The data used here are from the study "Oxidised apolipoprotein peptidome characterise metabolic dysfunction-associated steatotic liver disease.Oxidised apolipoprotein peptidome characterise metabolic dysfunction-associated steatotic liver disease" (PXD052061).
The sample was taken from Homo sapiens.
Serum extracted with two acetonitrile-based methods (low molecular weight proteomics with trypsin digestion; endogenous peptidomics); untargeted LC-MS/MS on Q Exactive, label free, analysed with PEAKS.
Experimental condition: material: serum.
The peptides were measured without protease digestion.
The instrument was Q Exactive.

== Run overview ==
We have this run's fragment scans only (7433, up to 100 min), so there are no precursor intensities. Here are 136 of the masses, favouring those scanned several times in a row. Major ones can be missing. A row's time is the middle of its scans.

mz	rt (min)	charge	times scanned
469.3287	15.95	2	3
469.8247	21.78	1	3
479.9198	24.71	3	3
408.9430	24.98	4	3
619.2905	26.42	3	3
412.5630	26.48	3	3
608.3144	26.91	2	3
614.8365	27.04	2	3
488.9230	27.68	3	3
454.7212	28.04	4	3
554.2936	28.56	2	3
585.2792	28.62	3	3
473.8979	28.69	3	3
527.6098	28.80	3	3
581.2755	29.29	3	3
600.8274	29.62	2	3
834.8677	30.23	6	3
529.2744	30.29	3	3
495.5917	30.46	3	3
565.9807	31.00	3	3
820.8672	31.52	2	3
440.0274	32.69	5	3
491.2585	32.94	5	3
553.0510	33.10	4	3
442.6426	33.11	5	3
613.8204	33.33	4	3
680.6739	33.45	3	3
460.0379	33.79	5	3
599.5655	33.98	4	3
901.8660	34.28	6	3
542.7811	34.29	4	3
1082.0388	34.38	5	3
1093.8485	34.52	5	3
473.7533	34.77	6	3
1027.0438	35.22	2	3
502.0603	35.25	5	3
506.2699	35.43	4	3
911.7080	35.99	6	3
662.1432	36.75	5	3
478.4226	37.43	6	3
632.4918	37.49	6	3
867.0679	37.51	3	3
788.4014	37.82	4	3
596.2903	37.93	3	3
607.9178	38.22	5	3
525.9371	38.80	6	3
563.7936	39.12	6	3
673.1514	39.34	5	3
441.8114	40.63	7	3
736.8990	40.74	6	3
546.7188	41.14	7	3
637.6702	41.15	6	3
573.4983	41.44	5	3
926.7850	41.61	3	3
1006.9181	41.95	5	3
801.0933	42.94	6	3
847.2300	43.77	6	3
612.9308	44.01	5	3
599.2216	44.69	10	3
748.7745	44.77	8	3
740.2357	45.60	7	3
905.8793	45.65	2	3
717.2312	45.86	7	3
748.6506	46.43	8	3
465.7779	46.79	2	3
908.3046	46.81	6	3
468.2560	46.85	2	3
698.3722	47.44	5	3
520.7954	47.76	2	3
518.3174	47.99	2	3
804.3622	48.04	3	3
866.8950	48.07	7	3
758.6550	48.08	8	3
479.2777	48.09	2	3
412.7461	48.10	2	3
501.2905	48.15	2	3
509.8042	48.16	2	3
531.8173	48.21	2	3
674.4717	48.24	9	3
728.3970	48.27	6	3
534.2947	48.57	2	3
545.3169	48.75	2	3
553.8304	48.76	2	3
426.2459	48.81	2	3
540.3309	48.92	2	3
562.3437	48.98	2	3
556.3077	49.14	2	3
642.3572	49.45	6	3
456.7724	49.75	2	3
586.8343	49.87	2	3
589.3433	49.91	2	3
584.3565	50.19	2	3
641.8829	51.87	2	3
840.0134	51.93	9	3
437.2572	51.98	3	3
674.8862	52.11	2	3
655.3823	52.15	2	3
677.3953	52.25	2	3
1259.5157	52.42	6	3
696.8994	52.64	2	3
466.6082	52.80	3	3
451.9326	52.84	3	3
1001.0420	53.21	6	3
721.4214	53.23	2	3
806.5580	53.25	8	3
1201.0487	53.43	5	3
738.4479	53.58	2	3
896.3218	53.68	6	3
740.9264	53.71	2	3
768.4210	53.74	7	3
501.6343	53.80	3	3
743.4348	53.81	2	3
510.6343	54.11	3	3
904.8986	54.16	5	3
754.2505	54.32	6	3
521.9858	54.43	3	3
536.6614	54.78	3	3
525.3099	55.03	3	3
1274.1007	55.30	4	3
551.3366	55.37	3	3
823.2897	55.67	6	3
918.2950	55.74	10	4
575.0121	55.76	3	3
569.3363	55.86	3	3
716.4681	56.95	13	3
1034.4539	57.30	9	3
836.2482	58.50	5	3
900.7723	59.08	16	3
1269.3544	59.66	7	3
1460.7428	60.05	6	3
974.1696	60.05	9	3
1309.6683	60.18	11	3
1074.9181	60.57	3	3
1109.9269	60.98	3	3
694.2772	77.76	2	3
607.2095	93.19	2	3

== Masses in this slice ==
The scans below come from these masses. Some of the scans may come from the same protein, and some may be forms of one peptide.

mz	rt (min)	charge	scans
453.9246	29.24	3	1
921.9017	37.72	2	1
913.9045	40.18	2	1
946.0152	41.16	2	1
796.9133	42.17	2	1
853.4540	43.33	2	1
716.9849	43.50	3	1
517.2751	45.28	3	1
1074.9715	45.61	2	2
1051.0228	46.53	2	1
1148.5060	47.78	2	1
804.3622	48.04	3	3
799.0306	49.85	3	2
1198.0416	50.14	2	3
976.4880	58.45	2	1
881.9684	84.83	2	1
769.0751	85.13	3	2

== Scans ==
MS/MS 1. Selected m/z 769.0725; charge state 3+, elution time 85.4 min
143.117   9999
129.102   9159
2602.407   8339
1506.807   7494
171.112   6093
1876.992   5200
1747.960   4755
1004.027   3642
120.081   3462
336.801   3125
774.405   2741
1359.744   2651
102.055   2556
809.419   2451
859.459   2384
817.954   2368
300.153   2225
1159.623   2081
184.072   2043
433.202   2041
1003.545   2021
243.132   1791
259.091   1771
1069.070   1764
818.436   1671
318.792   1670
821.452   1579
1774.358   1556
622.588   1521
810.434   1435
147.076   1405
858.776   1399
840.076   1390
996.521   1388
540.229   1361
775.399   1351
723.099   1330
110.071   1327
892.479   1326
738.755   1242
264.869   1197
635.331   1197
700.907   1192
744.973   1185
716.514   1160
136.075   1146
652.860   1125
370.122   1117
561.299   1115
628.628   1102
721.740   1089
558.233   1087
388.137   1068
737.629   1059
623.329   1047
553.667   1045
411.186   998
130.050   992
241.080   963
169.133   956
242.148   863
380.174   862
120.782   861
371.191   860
Explained peaks: y5 433.202, y6 561.299, y8 774.405, y12 1159.623, y14 1359.744, y15 1506.807, y16^2+ 817.954, y17 1747.960, y18 1876.992, y19^2+ 1003.545, b2 171.112, b3 300.153, b5 558.233, y16-17^2+ 809.419, b4-18 411.186, b5-18 540.229, a2 143.117, int. EE-18 241.080, int. LQ 242.148, int. LE 243.132, int. EE 259.091, int. ELQ 371.191, imm E 102.055, imm F 120.081
Plausible peptides:
#1 GLEEELQFSLGSKINVKVGGNS: 0.99

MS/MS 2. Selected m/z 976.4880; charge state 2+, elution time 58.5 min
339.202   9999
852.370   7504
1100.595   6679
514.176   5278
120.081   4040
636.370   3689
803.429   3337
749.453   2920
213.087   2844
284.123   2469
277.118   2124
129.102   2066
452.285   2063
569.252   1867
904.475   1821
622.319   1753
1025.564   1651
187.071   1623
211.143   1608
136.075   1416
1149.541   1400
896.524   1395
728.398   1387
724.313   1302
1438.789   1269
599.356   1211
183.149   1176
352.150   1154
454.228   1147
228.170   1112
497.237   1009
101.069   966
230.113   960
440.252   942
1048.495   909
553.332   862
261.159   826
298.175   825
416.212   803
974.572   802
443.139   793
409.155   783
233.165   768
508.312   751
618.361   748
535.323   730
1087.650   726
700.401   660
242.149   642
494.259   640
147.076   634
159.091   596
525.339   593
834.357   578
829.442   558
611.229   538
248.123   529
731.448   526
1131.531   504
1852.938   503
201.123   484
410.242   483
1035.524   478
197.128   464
Explained peaks: y3 352.150, y7 803.429, y8 904.475, y10 1100.595, y13 1438.789, b4 443.139, b5 514.176, b6 611.229, b7 724.313, b8 852.370, b10 1048.495, b11 1149.541, y2-18 187.071, b8-18 834.357, b11-18 1131.531, int. PDA 284.123, int. PVT 298.175, int. PLQ 339.202, int. APLQ 410.242, int. TPLQ 440.252, int. PLQL 452.285, int. PDAPL 494.259, int. PVTPL 508.312, int. PLQPV 535.323, int. PLQLF 599.356, int. PDAPLQ 622.319, int. PLQPVT 636.370, int. PLQLFE 728.398, imm F 120.081
Plausible peptides:
#1 DDPDAPLQPVTPLQLFEG: 0.90

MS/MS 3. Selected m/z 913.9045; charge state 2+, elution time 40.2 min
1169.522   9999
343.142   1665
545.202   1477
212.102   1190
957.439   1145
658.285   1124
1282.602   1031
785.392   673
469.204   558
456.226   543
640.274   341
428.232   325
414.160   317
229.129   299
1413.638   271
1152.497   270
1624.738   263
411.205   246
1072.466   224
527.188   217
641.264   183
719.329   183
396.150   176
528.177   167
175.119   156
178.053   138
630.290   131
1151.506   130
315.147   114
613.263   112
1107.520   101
Explained peaks: y1 175.119, y6 785.392, y8 957.439, y9 1072.466, y10 1169.522, y11 1282.602, y12 1413.638, y14 1624.738, b4 414.160, b5 545.202, b6 658.285, y10-18 1151.506, y10-17 1152.497, b4-18 396.150, b5-18 527.188, b5-17 528.177, b6-18 640.274, b6-17 641.264, a6 630.290, int. PN 212.102, int. PNM 343.142, int. PNMI 456.226
Plausible peptides:
#1 SDPNMIPDGDFNSYVR: 0.99

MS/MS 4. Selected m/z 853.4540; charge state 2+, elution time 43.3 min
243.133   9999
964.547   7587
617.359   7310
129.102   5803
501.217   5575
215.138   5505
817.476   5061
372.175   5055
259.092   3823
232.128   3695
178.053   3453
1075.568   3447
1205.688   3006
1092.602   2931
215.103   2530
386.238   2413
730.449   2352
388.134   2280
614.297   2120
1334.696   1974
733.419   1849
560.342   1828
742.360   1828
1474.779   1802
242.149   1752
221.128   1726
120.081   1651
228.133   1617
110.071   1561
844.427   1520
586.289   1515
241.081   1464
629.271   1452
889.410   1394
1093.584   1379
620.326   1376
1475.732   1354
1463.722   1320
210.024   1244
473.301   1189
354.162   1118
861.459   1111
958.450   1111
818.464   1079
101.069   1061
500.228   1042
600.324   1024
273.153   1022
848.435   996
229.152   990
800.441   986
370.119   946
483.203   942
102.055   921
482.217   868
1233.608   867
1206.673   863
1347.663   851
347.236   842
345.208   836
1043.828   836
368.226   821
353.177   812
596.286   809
Explained peaks: y2 232.128, y3 345.208, y4 473.301, y5 560.342, y6 617.359, y7 730.449, y8 817.476, y9 964.547, y10 1092.602, y11 1205.688, b2 243.133, b3 372.175, b4 501.217, b5 614.297, b6 742.360, b11 1233.608, b13 1474.779, y2-17 215.103, y8-17 800.441, y10-17 1075.568, b3-18 354.162, b4-18 483.203, b5-18 596.286, b8-18 958.450, a2 215.138, int. IN 228.133, int. EE-18 241.081, int. LQ 242.149, int. EE 259.092, int. GSK 273.153, int. LGSK 386.238, int. EEE 388.134, imm Q 101.069, imm E 102.055, imm F 120.081
Plausible peptides:
#1 LEEELQFSLGSKINV: 0.99

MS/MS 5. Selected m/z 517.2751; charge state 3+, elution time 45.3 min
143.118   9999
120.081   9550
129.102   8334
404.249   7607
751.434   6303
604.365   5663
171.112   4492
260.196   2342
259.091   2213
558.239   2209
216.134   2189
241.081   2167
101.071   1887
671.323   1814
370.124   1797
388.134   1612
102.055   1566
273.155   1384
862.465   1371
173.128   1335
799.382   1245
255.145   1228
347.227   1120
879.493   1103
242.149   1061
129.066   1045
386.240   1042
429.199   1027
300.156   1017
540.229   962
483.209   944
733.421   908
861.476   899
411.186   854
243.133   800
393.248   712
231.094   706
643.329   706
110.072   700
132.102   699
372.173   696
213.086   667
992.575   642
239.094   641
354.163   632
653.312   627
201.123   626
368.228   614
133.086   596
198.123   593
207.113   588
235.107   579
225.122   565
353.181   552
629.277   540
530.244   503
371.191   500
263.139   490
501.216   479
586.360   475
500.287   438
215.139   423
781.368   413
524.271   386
Relative to scan 1, the neutral mass is about 755.39 Da lighter. The peaks in common include that scan's b2, b3 and b5. Moved by the same mass: that scan's y14 to 604.365 (y6 here), y17 to 992.575 (y9 here).
Explained peaks: y1 132.102, y2 260.196, y3 347.227, y4 404.249, y6 604.365, y7 751.434, y8 879.493, y9 992.575, b2 171.112, b3 300.156, b4 429.199, b5 558.239, b6 671.323, b7 799.382, y4-18 386.240, y6-18 586.360, y7-18 733.421, y8-18 861.476, y8-17 862.465, b4-18 411.186, b5-18 540.229, b6-18 653.312, b7-18 781.368, a2 143.118, a5 530.244, a6 643.329, int. SL-28 173.128, int. SK-18 198.123, int. SL 201.123, int. FS-28 207.113, int. LE-28 215.139, int. SK 216.134, int. LE-18 225.122, int. FS 235.107, int. EE-18 241.081, int. LQ 242.149, int. LE 243.133, int. GSK-18 255.145, int. EE 259.091, int. GSK 273.155, int. ELQ-18 353.181, int. LEE-18 354.163, int. EEE-18 370.124, int. ELQ 371.191, int. LEE 372.173, int. EEE 388.134, int. LEEE 501.216, imm Q 101.071, imm E 102.055, imm F 120.081
Plausible peptides:
#1 GLEEELQFSLGSKI: 0.99

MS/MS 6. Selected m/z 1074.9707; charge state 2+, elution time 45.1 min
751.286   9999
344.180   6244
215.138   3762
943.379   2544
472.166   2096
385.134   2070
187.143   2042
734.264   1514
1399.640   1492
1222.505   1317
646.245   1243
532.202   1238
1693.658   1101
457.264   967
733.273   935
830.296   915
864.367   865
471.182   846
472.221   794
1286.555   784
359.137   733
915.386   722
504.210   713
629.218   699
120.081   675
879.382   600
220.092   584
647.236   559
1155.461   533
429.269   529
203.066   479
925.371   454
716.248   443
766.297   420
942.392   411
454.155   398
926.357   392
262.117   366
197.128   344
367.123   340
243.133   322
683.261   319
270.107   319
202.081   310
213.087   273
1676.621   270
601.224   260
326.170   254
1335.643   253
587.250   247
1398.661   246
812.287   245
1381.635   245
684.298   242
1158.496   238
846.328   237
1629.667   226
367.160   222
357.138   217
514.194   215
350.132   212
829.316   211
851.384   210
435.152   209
Explained peaks: y2 220.092, y3 367.160, y7 751.286, y8 864.367, y11 1222.505, b2 215.138, b3 344.180, b4 457.264, b13 1398.661, y2-18 202.081, y2-17 203.066, y3-17 350.132, y7-18 733.273, y7-17 734.264, y11-64 1158.496, b2-18 197.128, b3-18 326.170, b13-17 1381.635, a2 187.143, a4 429.269, int. DP 213.087, int. LE 243.133, int. FN 262.117, int. PDG 270.107, int. PNM[Oxidation] 359.137, int. PDGD 385.134, int. DGDF 435.152, int. PGNSD 471.182, int. PNM[Oxidation]I 472.221, int. PDGDF 532.202, int. PDGDFN 646.245, int. PNM[Oxidation]IPD 684.298, imm F 120.081
Plausible peptides:
#1 TLEIPGNSDPNM[Oxidation]IPDGDFNS: 0.90

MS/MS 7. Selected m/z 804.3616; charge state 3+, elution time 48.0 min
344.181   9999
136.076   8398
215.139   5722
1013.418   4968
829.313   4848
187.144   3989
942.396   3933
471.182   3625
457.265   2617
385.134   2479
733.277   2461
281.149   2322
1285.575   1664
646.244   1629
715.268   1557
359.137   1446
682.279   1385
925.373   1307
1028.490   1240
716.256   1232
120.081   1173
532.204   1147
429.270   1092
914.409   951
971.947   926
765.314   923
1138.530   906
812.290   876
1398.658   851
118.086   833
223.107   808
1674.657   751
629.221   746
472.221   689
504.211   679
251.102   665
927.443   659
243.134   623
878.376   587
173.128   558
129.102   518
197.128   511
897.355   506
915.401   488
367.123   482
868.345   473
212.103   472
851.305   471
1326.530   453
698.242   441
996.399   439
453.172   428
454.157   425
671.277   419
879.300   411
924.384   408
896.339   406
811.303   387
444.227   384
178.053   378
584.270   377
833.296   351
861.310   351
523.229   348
Against scan 6, the neutral mass is about 262.14 Da heavier. Shared peaks include scan 6's b2, b3, b4 and b13. Moved by the same mass: scan 6's y7 to 1013.418 (y9 here).
Explained peaks: y1 118.086, y2 281.149, y9 1013.418, b2 215.139, b3 344.181, b4 457.265, b9 927.443, b11 1138.530, b12 1285.575, b13 1398.658, y9-17 996.399, b2-18 197.128, a2 187.144, a4 429.270, int. PN 212.103, int. SY-28 223.107, int. LE 243.134, int. SY 251.102, int. PNM[Oxidation] 359.137, int. PDGD 385.134, int. PGNSD 471.182, int. PNM[Oxidation]I 472.221, int. PDGDF 532.204, int. PDGDFN 646.244, imm F 120.081, imm Y 136.076
Plausible peptides:
#1 TLEIPGNSDPNM[Oxidation]IPDGDFNSYV: 0.90

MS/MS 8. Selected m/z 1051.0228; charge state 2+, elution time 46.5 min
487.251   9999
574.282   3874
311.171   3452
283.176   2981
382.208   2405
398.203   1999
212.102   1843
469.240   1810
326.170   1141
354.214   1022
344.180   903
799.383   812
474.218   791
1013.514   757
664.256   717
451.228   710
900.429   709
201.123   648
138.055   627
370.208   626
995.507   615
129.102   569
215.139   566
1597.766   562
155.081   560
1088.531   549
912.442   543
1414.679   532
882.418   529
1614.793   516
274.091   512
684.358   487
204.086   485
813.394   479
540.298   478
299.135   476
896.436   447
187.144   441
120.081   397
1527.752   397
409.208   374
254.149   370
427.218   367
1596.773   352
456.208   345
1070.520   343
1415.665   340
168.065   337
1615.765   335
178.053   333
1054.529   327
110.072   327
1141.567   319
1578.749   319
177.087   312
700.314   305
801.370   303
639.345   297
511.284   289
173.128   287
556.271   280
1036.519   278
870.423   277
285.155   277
Explained peaks: y2 177.087, y6 487.251, y7 574.282, b2 201.123, b5 474.218, b7 684.358, b8 799.383, b9 900.429, b10 1013.514, b15 1414.679, b16 1527.752, b17 1614.793, y6-18 469.240, y7-18 556.271, b3-18 254.149, b5-18 456.208, b9-18 882.418, b10-18 995.507, b17-18 1596.773, a2 173.128, int. PG 155.081, int. TL-28 187.144, int. PGG 212.102, int. TL 215.139, int. GGVA 285.155, int. SPGG 299.135, int. PGGV 311.171, int. DPL 326.170, int. PGGVA 382.208, int. PLDT 427.218, b17-18 isotope 1597.766
Plausible peptides:
#1 VTASDPLDTLGSEGALSPGGVAS: 0.99

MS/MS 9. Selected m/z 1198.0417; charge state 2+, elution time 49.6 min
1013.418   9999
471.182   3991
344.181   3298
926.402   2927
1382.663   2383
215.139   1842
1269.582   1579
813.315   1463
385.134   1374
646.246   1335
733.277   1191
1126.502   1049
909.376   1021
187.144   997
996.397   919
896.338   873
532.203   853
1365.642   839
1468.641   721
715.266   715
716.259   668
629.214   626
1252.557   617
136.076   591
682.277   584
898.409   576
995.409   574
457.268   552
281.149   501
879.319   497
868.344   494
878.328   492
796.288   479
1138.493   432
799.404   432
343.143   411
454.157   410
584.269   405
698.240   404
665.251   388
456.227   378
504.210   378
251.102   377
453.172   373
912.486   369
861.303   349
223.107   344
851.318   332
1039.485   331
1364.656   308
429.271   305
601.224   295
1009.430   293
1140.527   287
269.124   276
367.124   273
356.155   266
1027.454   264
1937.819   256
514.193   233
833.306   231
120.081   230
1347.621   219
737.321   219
Against scan 7, the neutral mass is about 15.99 Da lighter. Shared peaks include scan 7's b2, b3, b4, y2 and y9. Shifted by that mass: that scan's b12 to 1269.582, b13 to 1382.663.
Explained peaks: y2 281.149, y9 1013.418, y10 1126.502, y13 1468.641, b2 215.139, b3 344.181, b4 457.268, b12 1269.582, b13 1382.663, y9-18 995.409, y9-17 996.397, b12-17 1252.557, b13-18 1364.656, b13-17 1365.642, a2 187.144, a4 429.271, int. SY-28 223.107, int. SY 251.102, int. PGN 269.124, int. PNM 343.143, int. PGNS 356.155, int. PDGD 385.134, int. PNMI 456.227, int. PGNSD 471.182, int. PDGDF 532.203, int. PDGDFN 646.246, imm F 120.081, imm Y 136.076
Plausible peptides:
#1 TLEIPGNSDPNMIPDGDFNSYV: 0.90

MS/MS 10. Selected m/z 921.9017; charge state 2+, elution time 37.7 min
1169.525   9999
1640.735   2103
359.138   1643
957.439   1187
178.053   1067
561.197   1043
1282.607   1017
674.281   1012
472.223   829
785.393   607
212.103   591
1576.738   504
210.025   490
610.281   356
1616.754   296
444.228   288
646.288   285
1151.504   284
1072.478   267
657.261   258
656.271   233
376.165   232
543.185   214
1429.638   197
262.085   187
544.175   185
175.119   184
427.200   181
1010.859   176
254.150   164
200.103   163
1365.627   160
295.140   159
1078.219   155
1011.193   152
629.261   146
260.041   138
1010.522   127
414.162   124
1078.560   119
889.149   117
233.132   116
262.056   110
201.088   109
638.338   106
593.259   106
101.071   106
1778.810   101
Compared with scan 3, this peptide measures about 15.99 Da heavier. The peaks in common include that scan's b4, y1, y6, y8, y9, y10 and y11. Moved by the same mass: scan 3's b5 to 561.197, b6 to 674.281, y12 to 1429.638, y14 to 1640.735.
Explained peaks: y1 175.119, y6 785.393, y8 957.439, y9 1072.478, y10 1169.525, y11 1282.607, y12 1429.638, y14 1640.735, b4 414.162, b5 561.197, b6 674.281, y10-18 1151.504, y14-64 1576.738, b5-18 543.185, b5-17 544.175, b6-64 610.281, b6-18 656.271, b6-17 657.261, a6 646.288, int. PN 212.103, int. NM[Oxidation] 262.085, int. PNM[Oxidation] 359.138, int. PNM[Oxidation]I 472.223
Plausible peptides:
#1 SDPNM[Oxidation]IPDGDFNSYVR: 0.99

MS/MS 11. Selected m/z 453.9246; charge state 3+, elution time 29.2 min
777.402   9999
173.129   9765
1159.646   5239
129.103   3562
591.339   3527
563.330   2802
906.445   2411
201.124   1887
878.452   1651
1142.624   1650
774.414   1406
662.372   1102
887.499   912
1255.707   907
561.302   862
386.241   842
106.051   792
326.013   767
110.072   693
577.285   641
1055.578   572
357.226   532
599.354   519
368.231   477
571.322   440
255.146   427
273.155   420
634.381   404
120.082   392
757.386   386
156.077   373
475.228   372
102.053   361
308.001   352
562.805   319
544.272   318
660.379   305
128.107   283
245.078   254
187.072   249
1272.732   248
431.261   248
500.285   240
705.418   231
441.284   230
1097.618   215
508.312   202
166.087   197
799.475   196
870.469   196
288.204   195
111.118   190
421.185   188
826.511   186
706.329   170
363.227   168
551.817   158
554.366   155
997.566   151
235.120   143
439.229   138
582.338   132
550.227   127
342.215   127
Against scan 1, this peptide measures about 945.44 Da lighter. The peaks in common include that scan's y6, y8 and y12.
Explained peaks: y1 106.051, y6 561.302, y8 774.414, y9 887.499, y11^2+ 551.817, y12 1159.646, y13 1272.732, b2 201.124, b8 799.475, y6-17 544.272, y8-17 757.386, y9-17 870.469, y12-17 1142.624, y12-18^2+ 571.322, y13-17 1255.707, a2 173.129, int. GSK-18 255.146, int. GSK 273.155, int. NVK 342.215, int. LGSK 386.241, int. NVKV 441.284
Plausible peptides:
#1 SLGSKINVKVGGNS: 0.99

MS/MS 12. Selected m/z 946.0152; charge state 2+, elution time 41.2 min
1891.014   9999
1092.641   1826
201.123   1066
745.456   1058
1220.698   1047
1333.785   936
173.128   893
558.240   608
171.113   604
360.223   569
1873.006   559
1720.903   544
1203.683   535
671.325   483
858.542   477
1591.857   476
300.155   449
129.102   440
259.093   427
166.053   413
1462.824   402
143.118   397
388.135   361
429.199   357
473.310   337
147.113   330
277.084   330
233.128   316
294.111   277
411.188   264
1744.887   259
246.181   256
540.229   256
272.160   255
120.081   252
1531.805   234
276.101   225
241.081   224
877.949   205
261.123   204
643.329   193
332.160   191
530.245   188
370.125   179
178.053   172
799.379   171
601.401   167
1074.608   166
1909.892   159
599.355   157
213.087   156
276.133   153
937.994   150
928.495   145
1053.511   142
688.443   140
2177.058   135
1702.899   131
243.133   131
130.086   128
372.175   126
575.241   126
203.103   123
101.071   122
Relative to scan 5, this peptide measures about 341.21 Da heavier. Recurring here: scan 5's b2, b3, b4, b5, b6 and b7. Moved by the same mass: scan 5's y1 to 473.310 (y4 here), y2 to 601.401 (y5 here), y3 to 688.443 (y6 here), y4 to 745.456 (y7 here), y7 to 1092.641 (y10 here).
Explained peaks: y1 147.113, y2 246.181, y3 360.223, y4 473.310, y5 601.401, y6 688.443, y7 745.456, y8 858.542, y10 1092.641, y11 1220.698, y12 1333.785, y13 1462.824, y14 1591.857, y15 1720.903, b2 171.113, b3 300.155, b4 429.199, b5 558.240, b6 671.325, b7 799.379, b14 1531.805, y1-18 129.102, y1-17 130.086, y11-17 1203.683, y15-18 1702.899, b4-18 411.188, b5-18 540.229, a2 143.118, a3 272.160, a5 530.245, a6 643.329, parent 1891.014, int. SL-28 173.128, int. SL 201.123, int. EE-18 241.081, int. LE 243.133, int. EE 259.093, int. QF 276.133, int. EEE-18 370.125, int. LEE 372.175, int. EEE 388.135, imm Q 101.071, imm F 120.081
Plausible peptides:
#1 GLEEELQFSLGSKINVK: 0.99

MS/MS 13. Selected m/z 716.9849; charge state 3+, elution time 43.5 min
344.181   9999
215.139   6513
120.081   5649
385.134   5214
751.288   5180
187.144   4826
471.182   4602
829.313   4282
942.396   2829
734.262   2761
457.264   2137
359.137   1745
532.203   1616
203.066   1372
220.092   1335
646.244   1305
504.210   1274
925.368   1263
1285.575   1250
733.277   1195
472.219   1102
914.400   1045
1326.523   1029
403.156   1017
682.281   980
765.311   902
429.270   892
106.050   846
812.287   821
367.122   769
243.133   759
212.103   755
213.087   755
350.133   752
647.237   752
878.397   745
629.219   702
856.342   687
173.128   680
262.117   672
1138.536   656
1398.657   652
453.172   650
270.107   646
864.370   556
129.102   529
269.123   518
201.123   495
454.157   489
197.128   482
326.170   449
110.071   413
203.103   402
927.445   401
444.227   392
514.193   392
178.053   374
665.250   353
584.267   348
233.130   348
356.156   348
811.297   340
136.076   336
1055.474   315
Same neutral mass as scan 6, at another charge, but 2 min earlier. Shared peaks include that scan's b2, b3, b4, b13, y2, y7 and y8.
Explained peaks: y1 106.050, y2 220.092, y7 751.288, y8 864.370, b2 215.139, b3 344.181, b4 457.264, b9 927.445, b11 1138.536, b12 1285.575, b13 1398.657, y2-17 203.066, y3-17 350.133, y7-18 733.277, y7-17 734.262, b2-18 197.128, b3-18 326.170, a2 187.144, a4 429.270, int. PN 212.103, int. DP 213.087, int. LE 243.133, int. FN 262.117, int. PGN 269.123, int. PDG 270.107, int. PGNS 356.156, int. PNM[Oxidation] 359.137, int. PDGD 385.134, int. PGNSD 471.182, int. PNM[Oxidation]I 472.219, int. PDGDF 532.203, int. PDGDFN 646.244, imm F 120.081
Plausible peptides:
#1 TLEIPGNSDPNM[Oxidation]IPDGDFNS: 0.90

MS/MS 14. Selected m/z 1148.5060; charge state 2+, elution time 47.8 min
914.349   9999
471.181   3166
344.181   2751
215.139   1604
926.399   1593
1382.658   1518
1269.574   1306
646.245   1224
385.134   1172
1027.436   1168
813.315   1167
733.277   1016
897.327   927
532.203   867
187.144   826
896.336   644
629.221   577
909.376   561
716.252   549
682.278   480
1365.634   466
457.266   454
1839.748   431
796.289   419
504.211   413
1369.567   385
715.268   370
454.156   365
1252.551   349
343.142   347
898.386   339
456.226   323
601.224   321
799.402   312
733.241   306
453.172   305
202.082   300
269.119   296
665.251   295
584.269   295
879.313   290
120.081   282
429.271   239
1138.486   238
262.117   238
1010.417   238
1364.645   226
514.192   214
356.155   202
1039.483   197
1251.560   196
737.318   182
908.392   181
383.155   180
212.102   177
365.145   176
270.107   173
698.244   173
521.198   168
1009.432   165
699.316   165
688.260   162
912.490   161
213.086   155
Relative to scan 9, this peptide measures about 99.07 Da lighter. The peaks in common include that scan's b2, b3, b4, b12 and b13. Shifted by that mass: scan 9's y9 to 914.349 (y8 here), y10 to 1027.436 (y9 here), y13 to 1369.567 (y12 here).
Explained peaks: y3 383.155, y8 914.349, y9 1027.436, y12 1369.567, y17 1839.748, b2 215.139, b3 344.181, b4 457.266, b12 1269.574, b13 1382.658, y3-18 365.145, y8-18 896.336, y8-17 897.327, y9-18 1009.432, y9-17 1010.417, b12-18 1251.560, b12-17 1252.551, b13-18 1364.645, b13-17 1365.634, a2 187.144, a4 429.271, int. NS 202.082, int. PN 212.102, int. DP 213.086, int. FN 262.117, int. PDG 270.107, int. PNM 343.142, int. PGNS 356.155, int. PDGD 385.134, int. PNMI 456.226, int. PGNSD 471.181, int. PDGDF 532.203, int. PDGDFN 646.245, imm F 120.081
Plausible peptides:
#1 TLEIPGNSDPNMIPDGDFNSY: 0.90

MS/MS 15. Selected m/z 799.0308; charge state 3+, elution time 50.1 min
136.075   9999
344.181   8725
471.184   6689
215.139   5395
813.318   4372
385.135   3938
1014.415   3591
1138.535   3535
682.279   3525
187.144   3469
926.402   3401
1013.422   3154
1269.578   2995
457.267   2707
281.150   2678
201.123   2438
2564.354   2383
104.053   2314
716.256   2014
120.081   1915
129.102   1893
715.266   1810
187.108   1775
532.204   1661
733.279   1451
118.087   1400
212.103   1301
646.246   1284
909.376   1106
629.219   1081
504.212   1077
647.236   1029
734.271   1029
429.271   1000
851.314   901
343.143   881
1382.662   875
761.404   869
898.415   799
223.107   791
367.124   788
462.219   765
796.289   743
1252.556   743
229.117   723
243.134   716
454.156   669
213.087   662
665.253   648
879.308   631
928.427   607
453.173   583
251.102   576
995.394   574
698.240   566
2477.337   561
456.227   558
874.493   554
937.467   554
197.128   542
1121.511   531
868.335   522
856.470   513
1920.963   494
Same neutral mass as scan 9, in a different charge state. Shared peaks include that scan's b2, b3, b4, b12, b13, y2 and y9.
Explained peaks: y1 118.087, y2 281.150, y9 1013.422, b2 215.139, b3 344.181, b4 457.267, b11 1138.535, b12 1269.578, b13 1382.662, b2-18 197.128, b11-17 1121.511, b12-17 1252.556, a2 187.144, a4 429.271, int. PN 212.103, int. DP 213.087, int. SY-28 223.107, int. LE 243.134, int. SY 251.102, int. PNM 343.143, int. PDGD 385.135, int. PNMI 456.227, int. PGNSD 471.184, int. PDGDF 532.204, int. PDGDFN 646.246, imm M 104.053, imm F 120.081, imm Y 136.075
Plausible peptides:
#1 TLEIPGNSDPNMIPDGDFNSYV: 0.90

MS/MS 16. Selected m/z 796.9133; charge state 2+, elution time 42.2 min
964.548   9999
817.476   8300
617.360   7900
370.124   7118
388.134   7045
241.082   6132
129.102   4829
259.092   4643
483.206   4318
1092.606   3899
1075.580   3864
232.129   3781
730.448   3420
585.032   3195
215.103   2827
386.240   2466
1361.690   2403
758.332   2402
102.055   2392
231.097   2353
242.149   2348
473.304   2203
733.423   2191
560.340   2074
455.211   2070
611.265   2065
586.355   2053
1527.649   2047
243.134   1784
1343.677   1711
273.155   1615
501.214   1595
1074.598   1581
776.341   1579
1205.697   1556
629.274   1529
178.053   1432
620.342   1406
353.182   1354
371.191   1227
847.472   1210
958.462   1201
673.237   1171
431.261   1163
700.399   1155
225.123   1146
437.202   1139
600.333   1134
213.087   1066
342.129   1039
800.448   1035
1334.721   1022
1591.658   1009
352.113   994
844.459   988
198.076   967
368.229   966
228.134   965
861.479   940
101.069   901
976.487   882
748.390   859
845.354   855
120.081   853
Relative to scan 4, the neutral mass is about 113.08 Da lighter. Shared peaks include scan 4's y4, y5, y6, y7, y8, y9, y10 and y11. Shifted by that mass: scan 4's b3 to 259.092 (b2 here), b4 to 388.134 (b3 here), b5 to 501.214 (b4 here), b6 to 629.274 (b5 here), b13 to 1361.690 (b12 here).
Explained peaks: y2 232.129, y4 473.304, y5 560.340, y6 617.360, y7 730.448, y8 817.476, y9 964.548, y10 1092.606, y11 1205.697, y12 1334.721, b2 259.092, b3 388.134, b4 501.214, b5 629.274, b6 776.341, b12 1361.690, y2-17 215.103, y6-17 600.333, y8-17 800.448, y10-18 1074.598, y10-17 1075.580, b2-18 241.082, b3-18 370.124, b4-18 483.206, b5-18 611.265, b6-18 758.332, b7-18 845.354, b8-18 958.462, b12-18 1343.677, a1 102.055, a2 231.097, int. EL-18 225.123, int. IN 228.134, int. LQ 242.149, int. EL 243.134, int. GSK 273.155, int. ELQ-18 353.182, int. ELQ 371.191, int. LGSK 386.240, imm Q 101.069, imm F 120.081
Plausible peptides:
#1 EEELQFSLGSKINV: 0.99

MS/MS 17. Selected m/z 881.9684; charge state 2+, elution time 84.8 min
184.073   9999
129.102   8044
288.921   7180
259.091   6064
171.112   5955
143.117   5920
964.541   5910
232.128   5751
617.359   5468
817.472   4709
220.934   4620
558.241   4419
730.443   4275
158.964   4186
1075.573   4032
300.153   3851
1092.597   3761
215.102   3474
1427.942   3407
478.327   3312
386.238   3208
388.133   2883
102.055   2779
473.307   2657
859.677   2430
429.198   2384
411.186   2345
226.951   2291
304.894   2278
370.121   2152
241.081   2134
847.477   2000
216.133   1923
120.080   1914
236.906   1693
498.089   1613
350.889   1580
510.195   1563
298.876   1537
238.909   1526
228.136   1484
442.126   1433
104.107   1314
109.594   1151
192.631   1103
Compared with scan 4, this peptide measures about 57.03 Da heavier. The peaks in common include that scan's y2, y4, y6, y7, y8, y9 and y10. Shifted by that mass: that scan's b2 to 300.153 (b3 here), b3 to 429.198 (b4 here), b4 to 558.241 (b5 here).
Explained peaks: y2 232.128, y4 473.307, y6 617.359, y7 730.443, y8 817.472, y9 964.541, y10 1092.597, b2 171.112, b3 300.153, b4 429.198, b5 558.241, y2-17 215.102, y10-17 1075.573, b4-18 411.186, a2 143.117, int. SK 216.133, int. EE-18 241.081, int. EE 259.091, int. EEE-18 370.121, int. LGSK 386.238, int. EEE 388.133, imm E 102.055, imm F 120.080
Plausible peptides:
#1 GLEEELQFSLGSKINV: 0.99

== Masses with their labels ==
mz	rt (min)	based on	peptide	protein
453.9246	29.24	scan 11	SLGSKINVKVGGNS	C4A (or a close relative)
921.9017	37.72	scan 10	SDPNM[Oxidation]IPDGDFNSYVR	C4A (or a close relative)
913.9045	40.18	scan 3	SDPNMIPDGDFNSYVR	C4A (or a close relative)
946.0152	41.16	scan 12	GLEEELQFSLGSKINVK	C4A (or a close relative)
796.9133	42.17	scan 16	EEELQFSLGSKINV	C4A (or a close relative)
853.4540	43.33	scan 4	LEEELQFSLGSKINV	C4A (or a close relative)
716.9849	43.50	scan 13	TLEIPGNSDPNM[Oxidation]IPDGDFNS	C4A (or a close relative)
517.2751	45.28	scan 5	GLEEELQFSLGSKI	C4A (or a close relative)
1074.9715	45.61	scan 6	TLEIPGNSDPNM[Oxidation]IPDGDFNS	C4A (or a close relative)
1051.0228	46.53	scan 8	VTASDPLDTLGSEGALSPGGVAS	C4A (or a close relative)
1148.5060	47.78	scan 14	TLEIPGNSDPNMIPDGDFNSY	C4A (or a close relative)
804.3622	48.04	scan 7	TLEIPGNSDPNM[Oxidation]IPDGDFNSYV	C4A (or a close relative)
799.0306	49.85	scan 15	TLEIPGNSDPNMIPDGDFNSYV	C4A (or a close relative)
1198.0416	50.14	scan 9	TLEIPGNSDPNMIPDGDFNSYV	C4A (or a close relative)
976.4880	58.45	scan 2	DDPDAPLQPVTPLQLFEG	C4A (or a close relative)
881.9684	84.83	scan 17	GLEEELQFSLGSKINV	C4A (or a close relative)
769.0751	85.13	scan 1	GLEEELQFSLGSKINVKVGGNS	C4A (or a close relative)

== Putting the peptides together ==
- Scans 1, 2, 3, 4, 5, 6, 7, 8, 9, 10, 11, 12, 13, 14, 15, 16 and 17: 13 peptides of Complement C4-A (C4A, P0C0L4). These scans cover residues 957-1002, 1353-1374 and 1429-1446 of its 1744 residues. Each could also come from a close relative.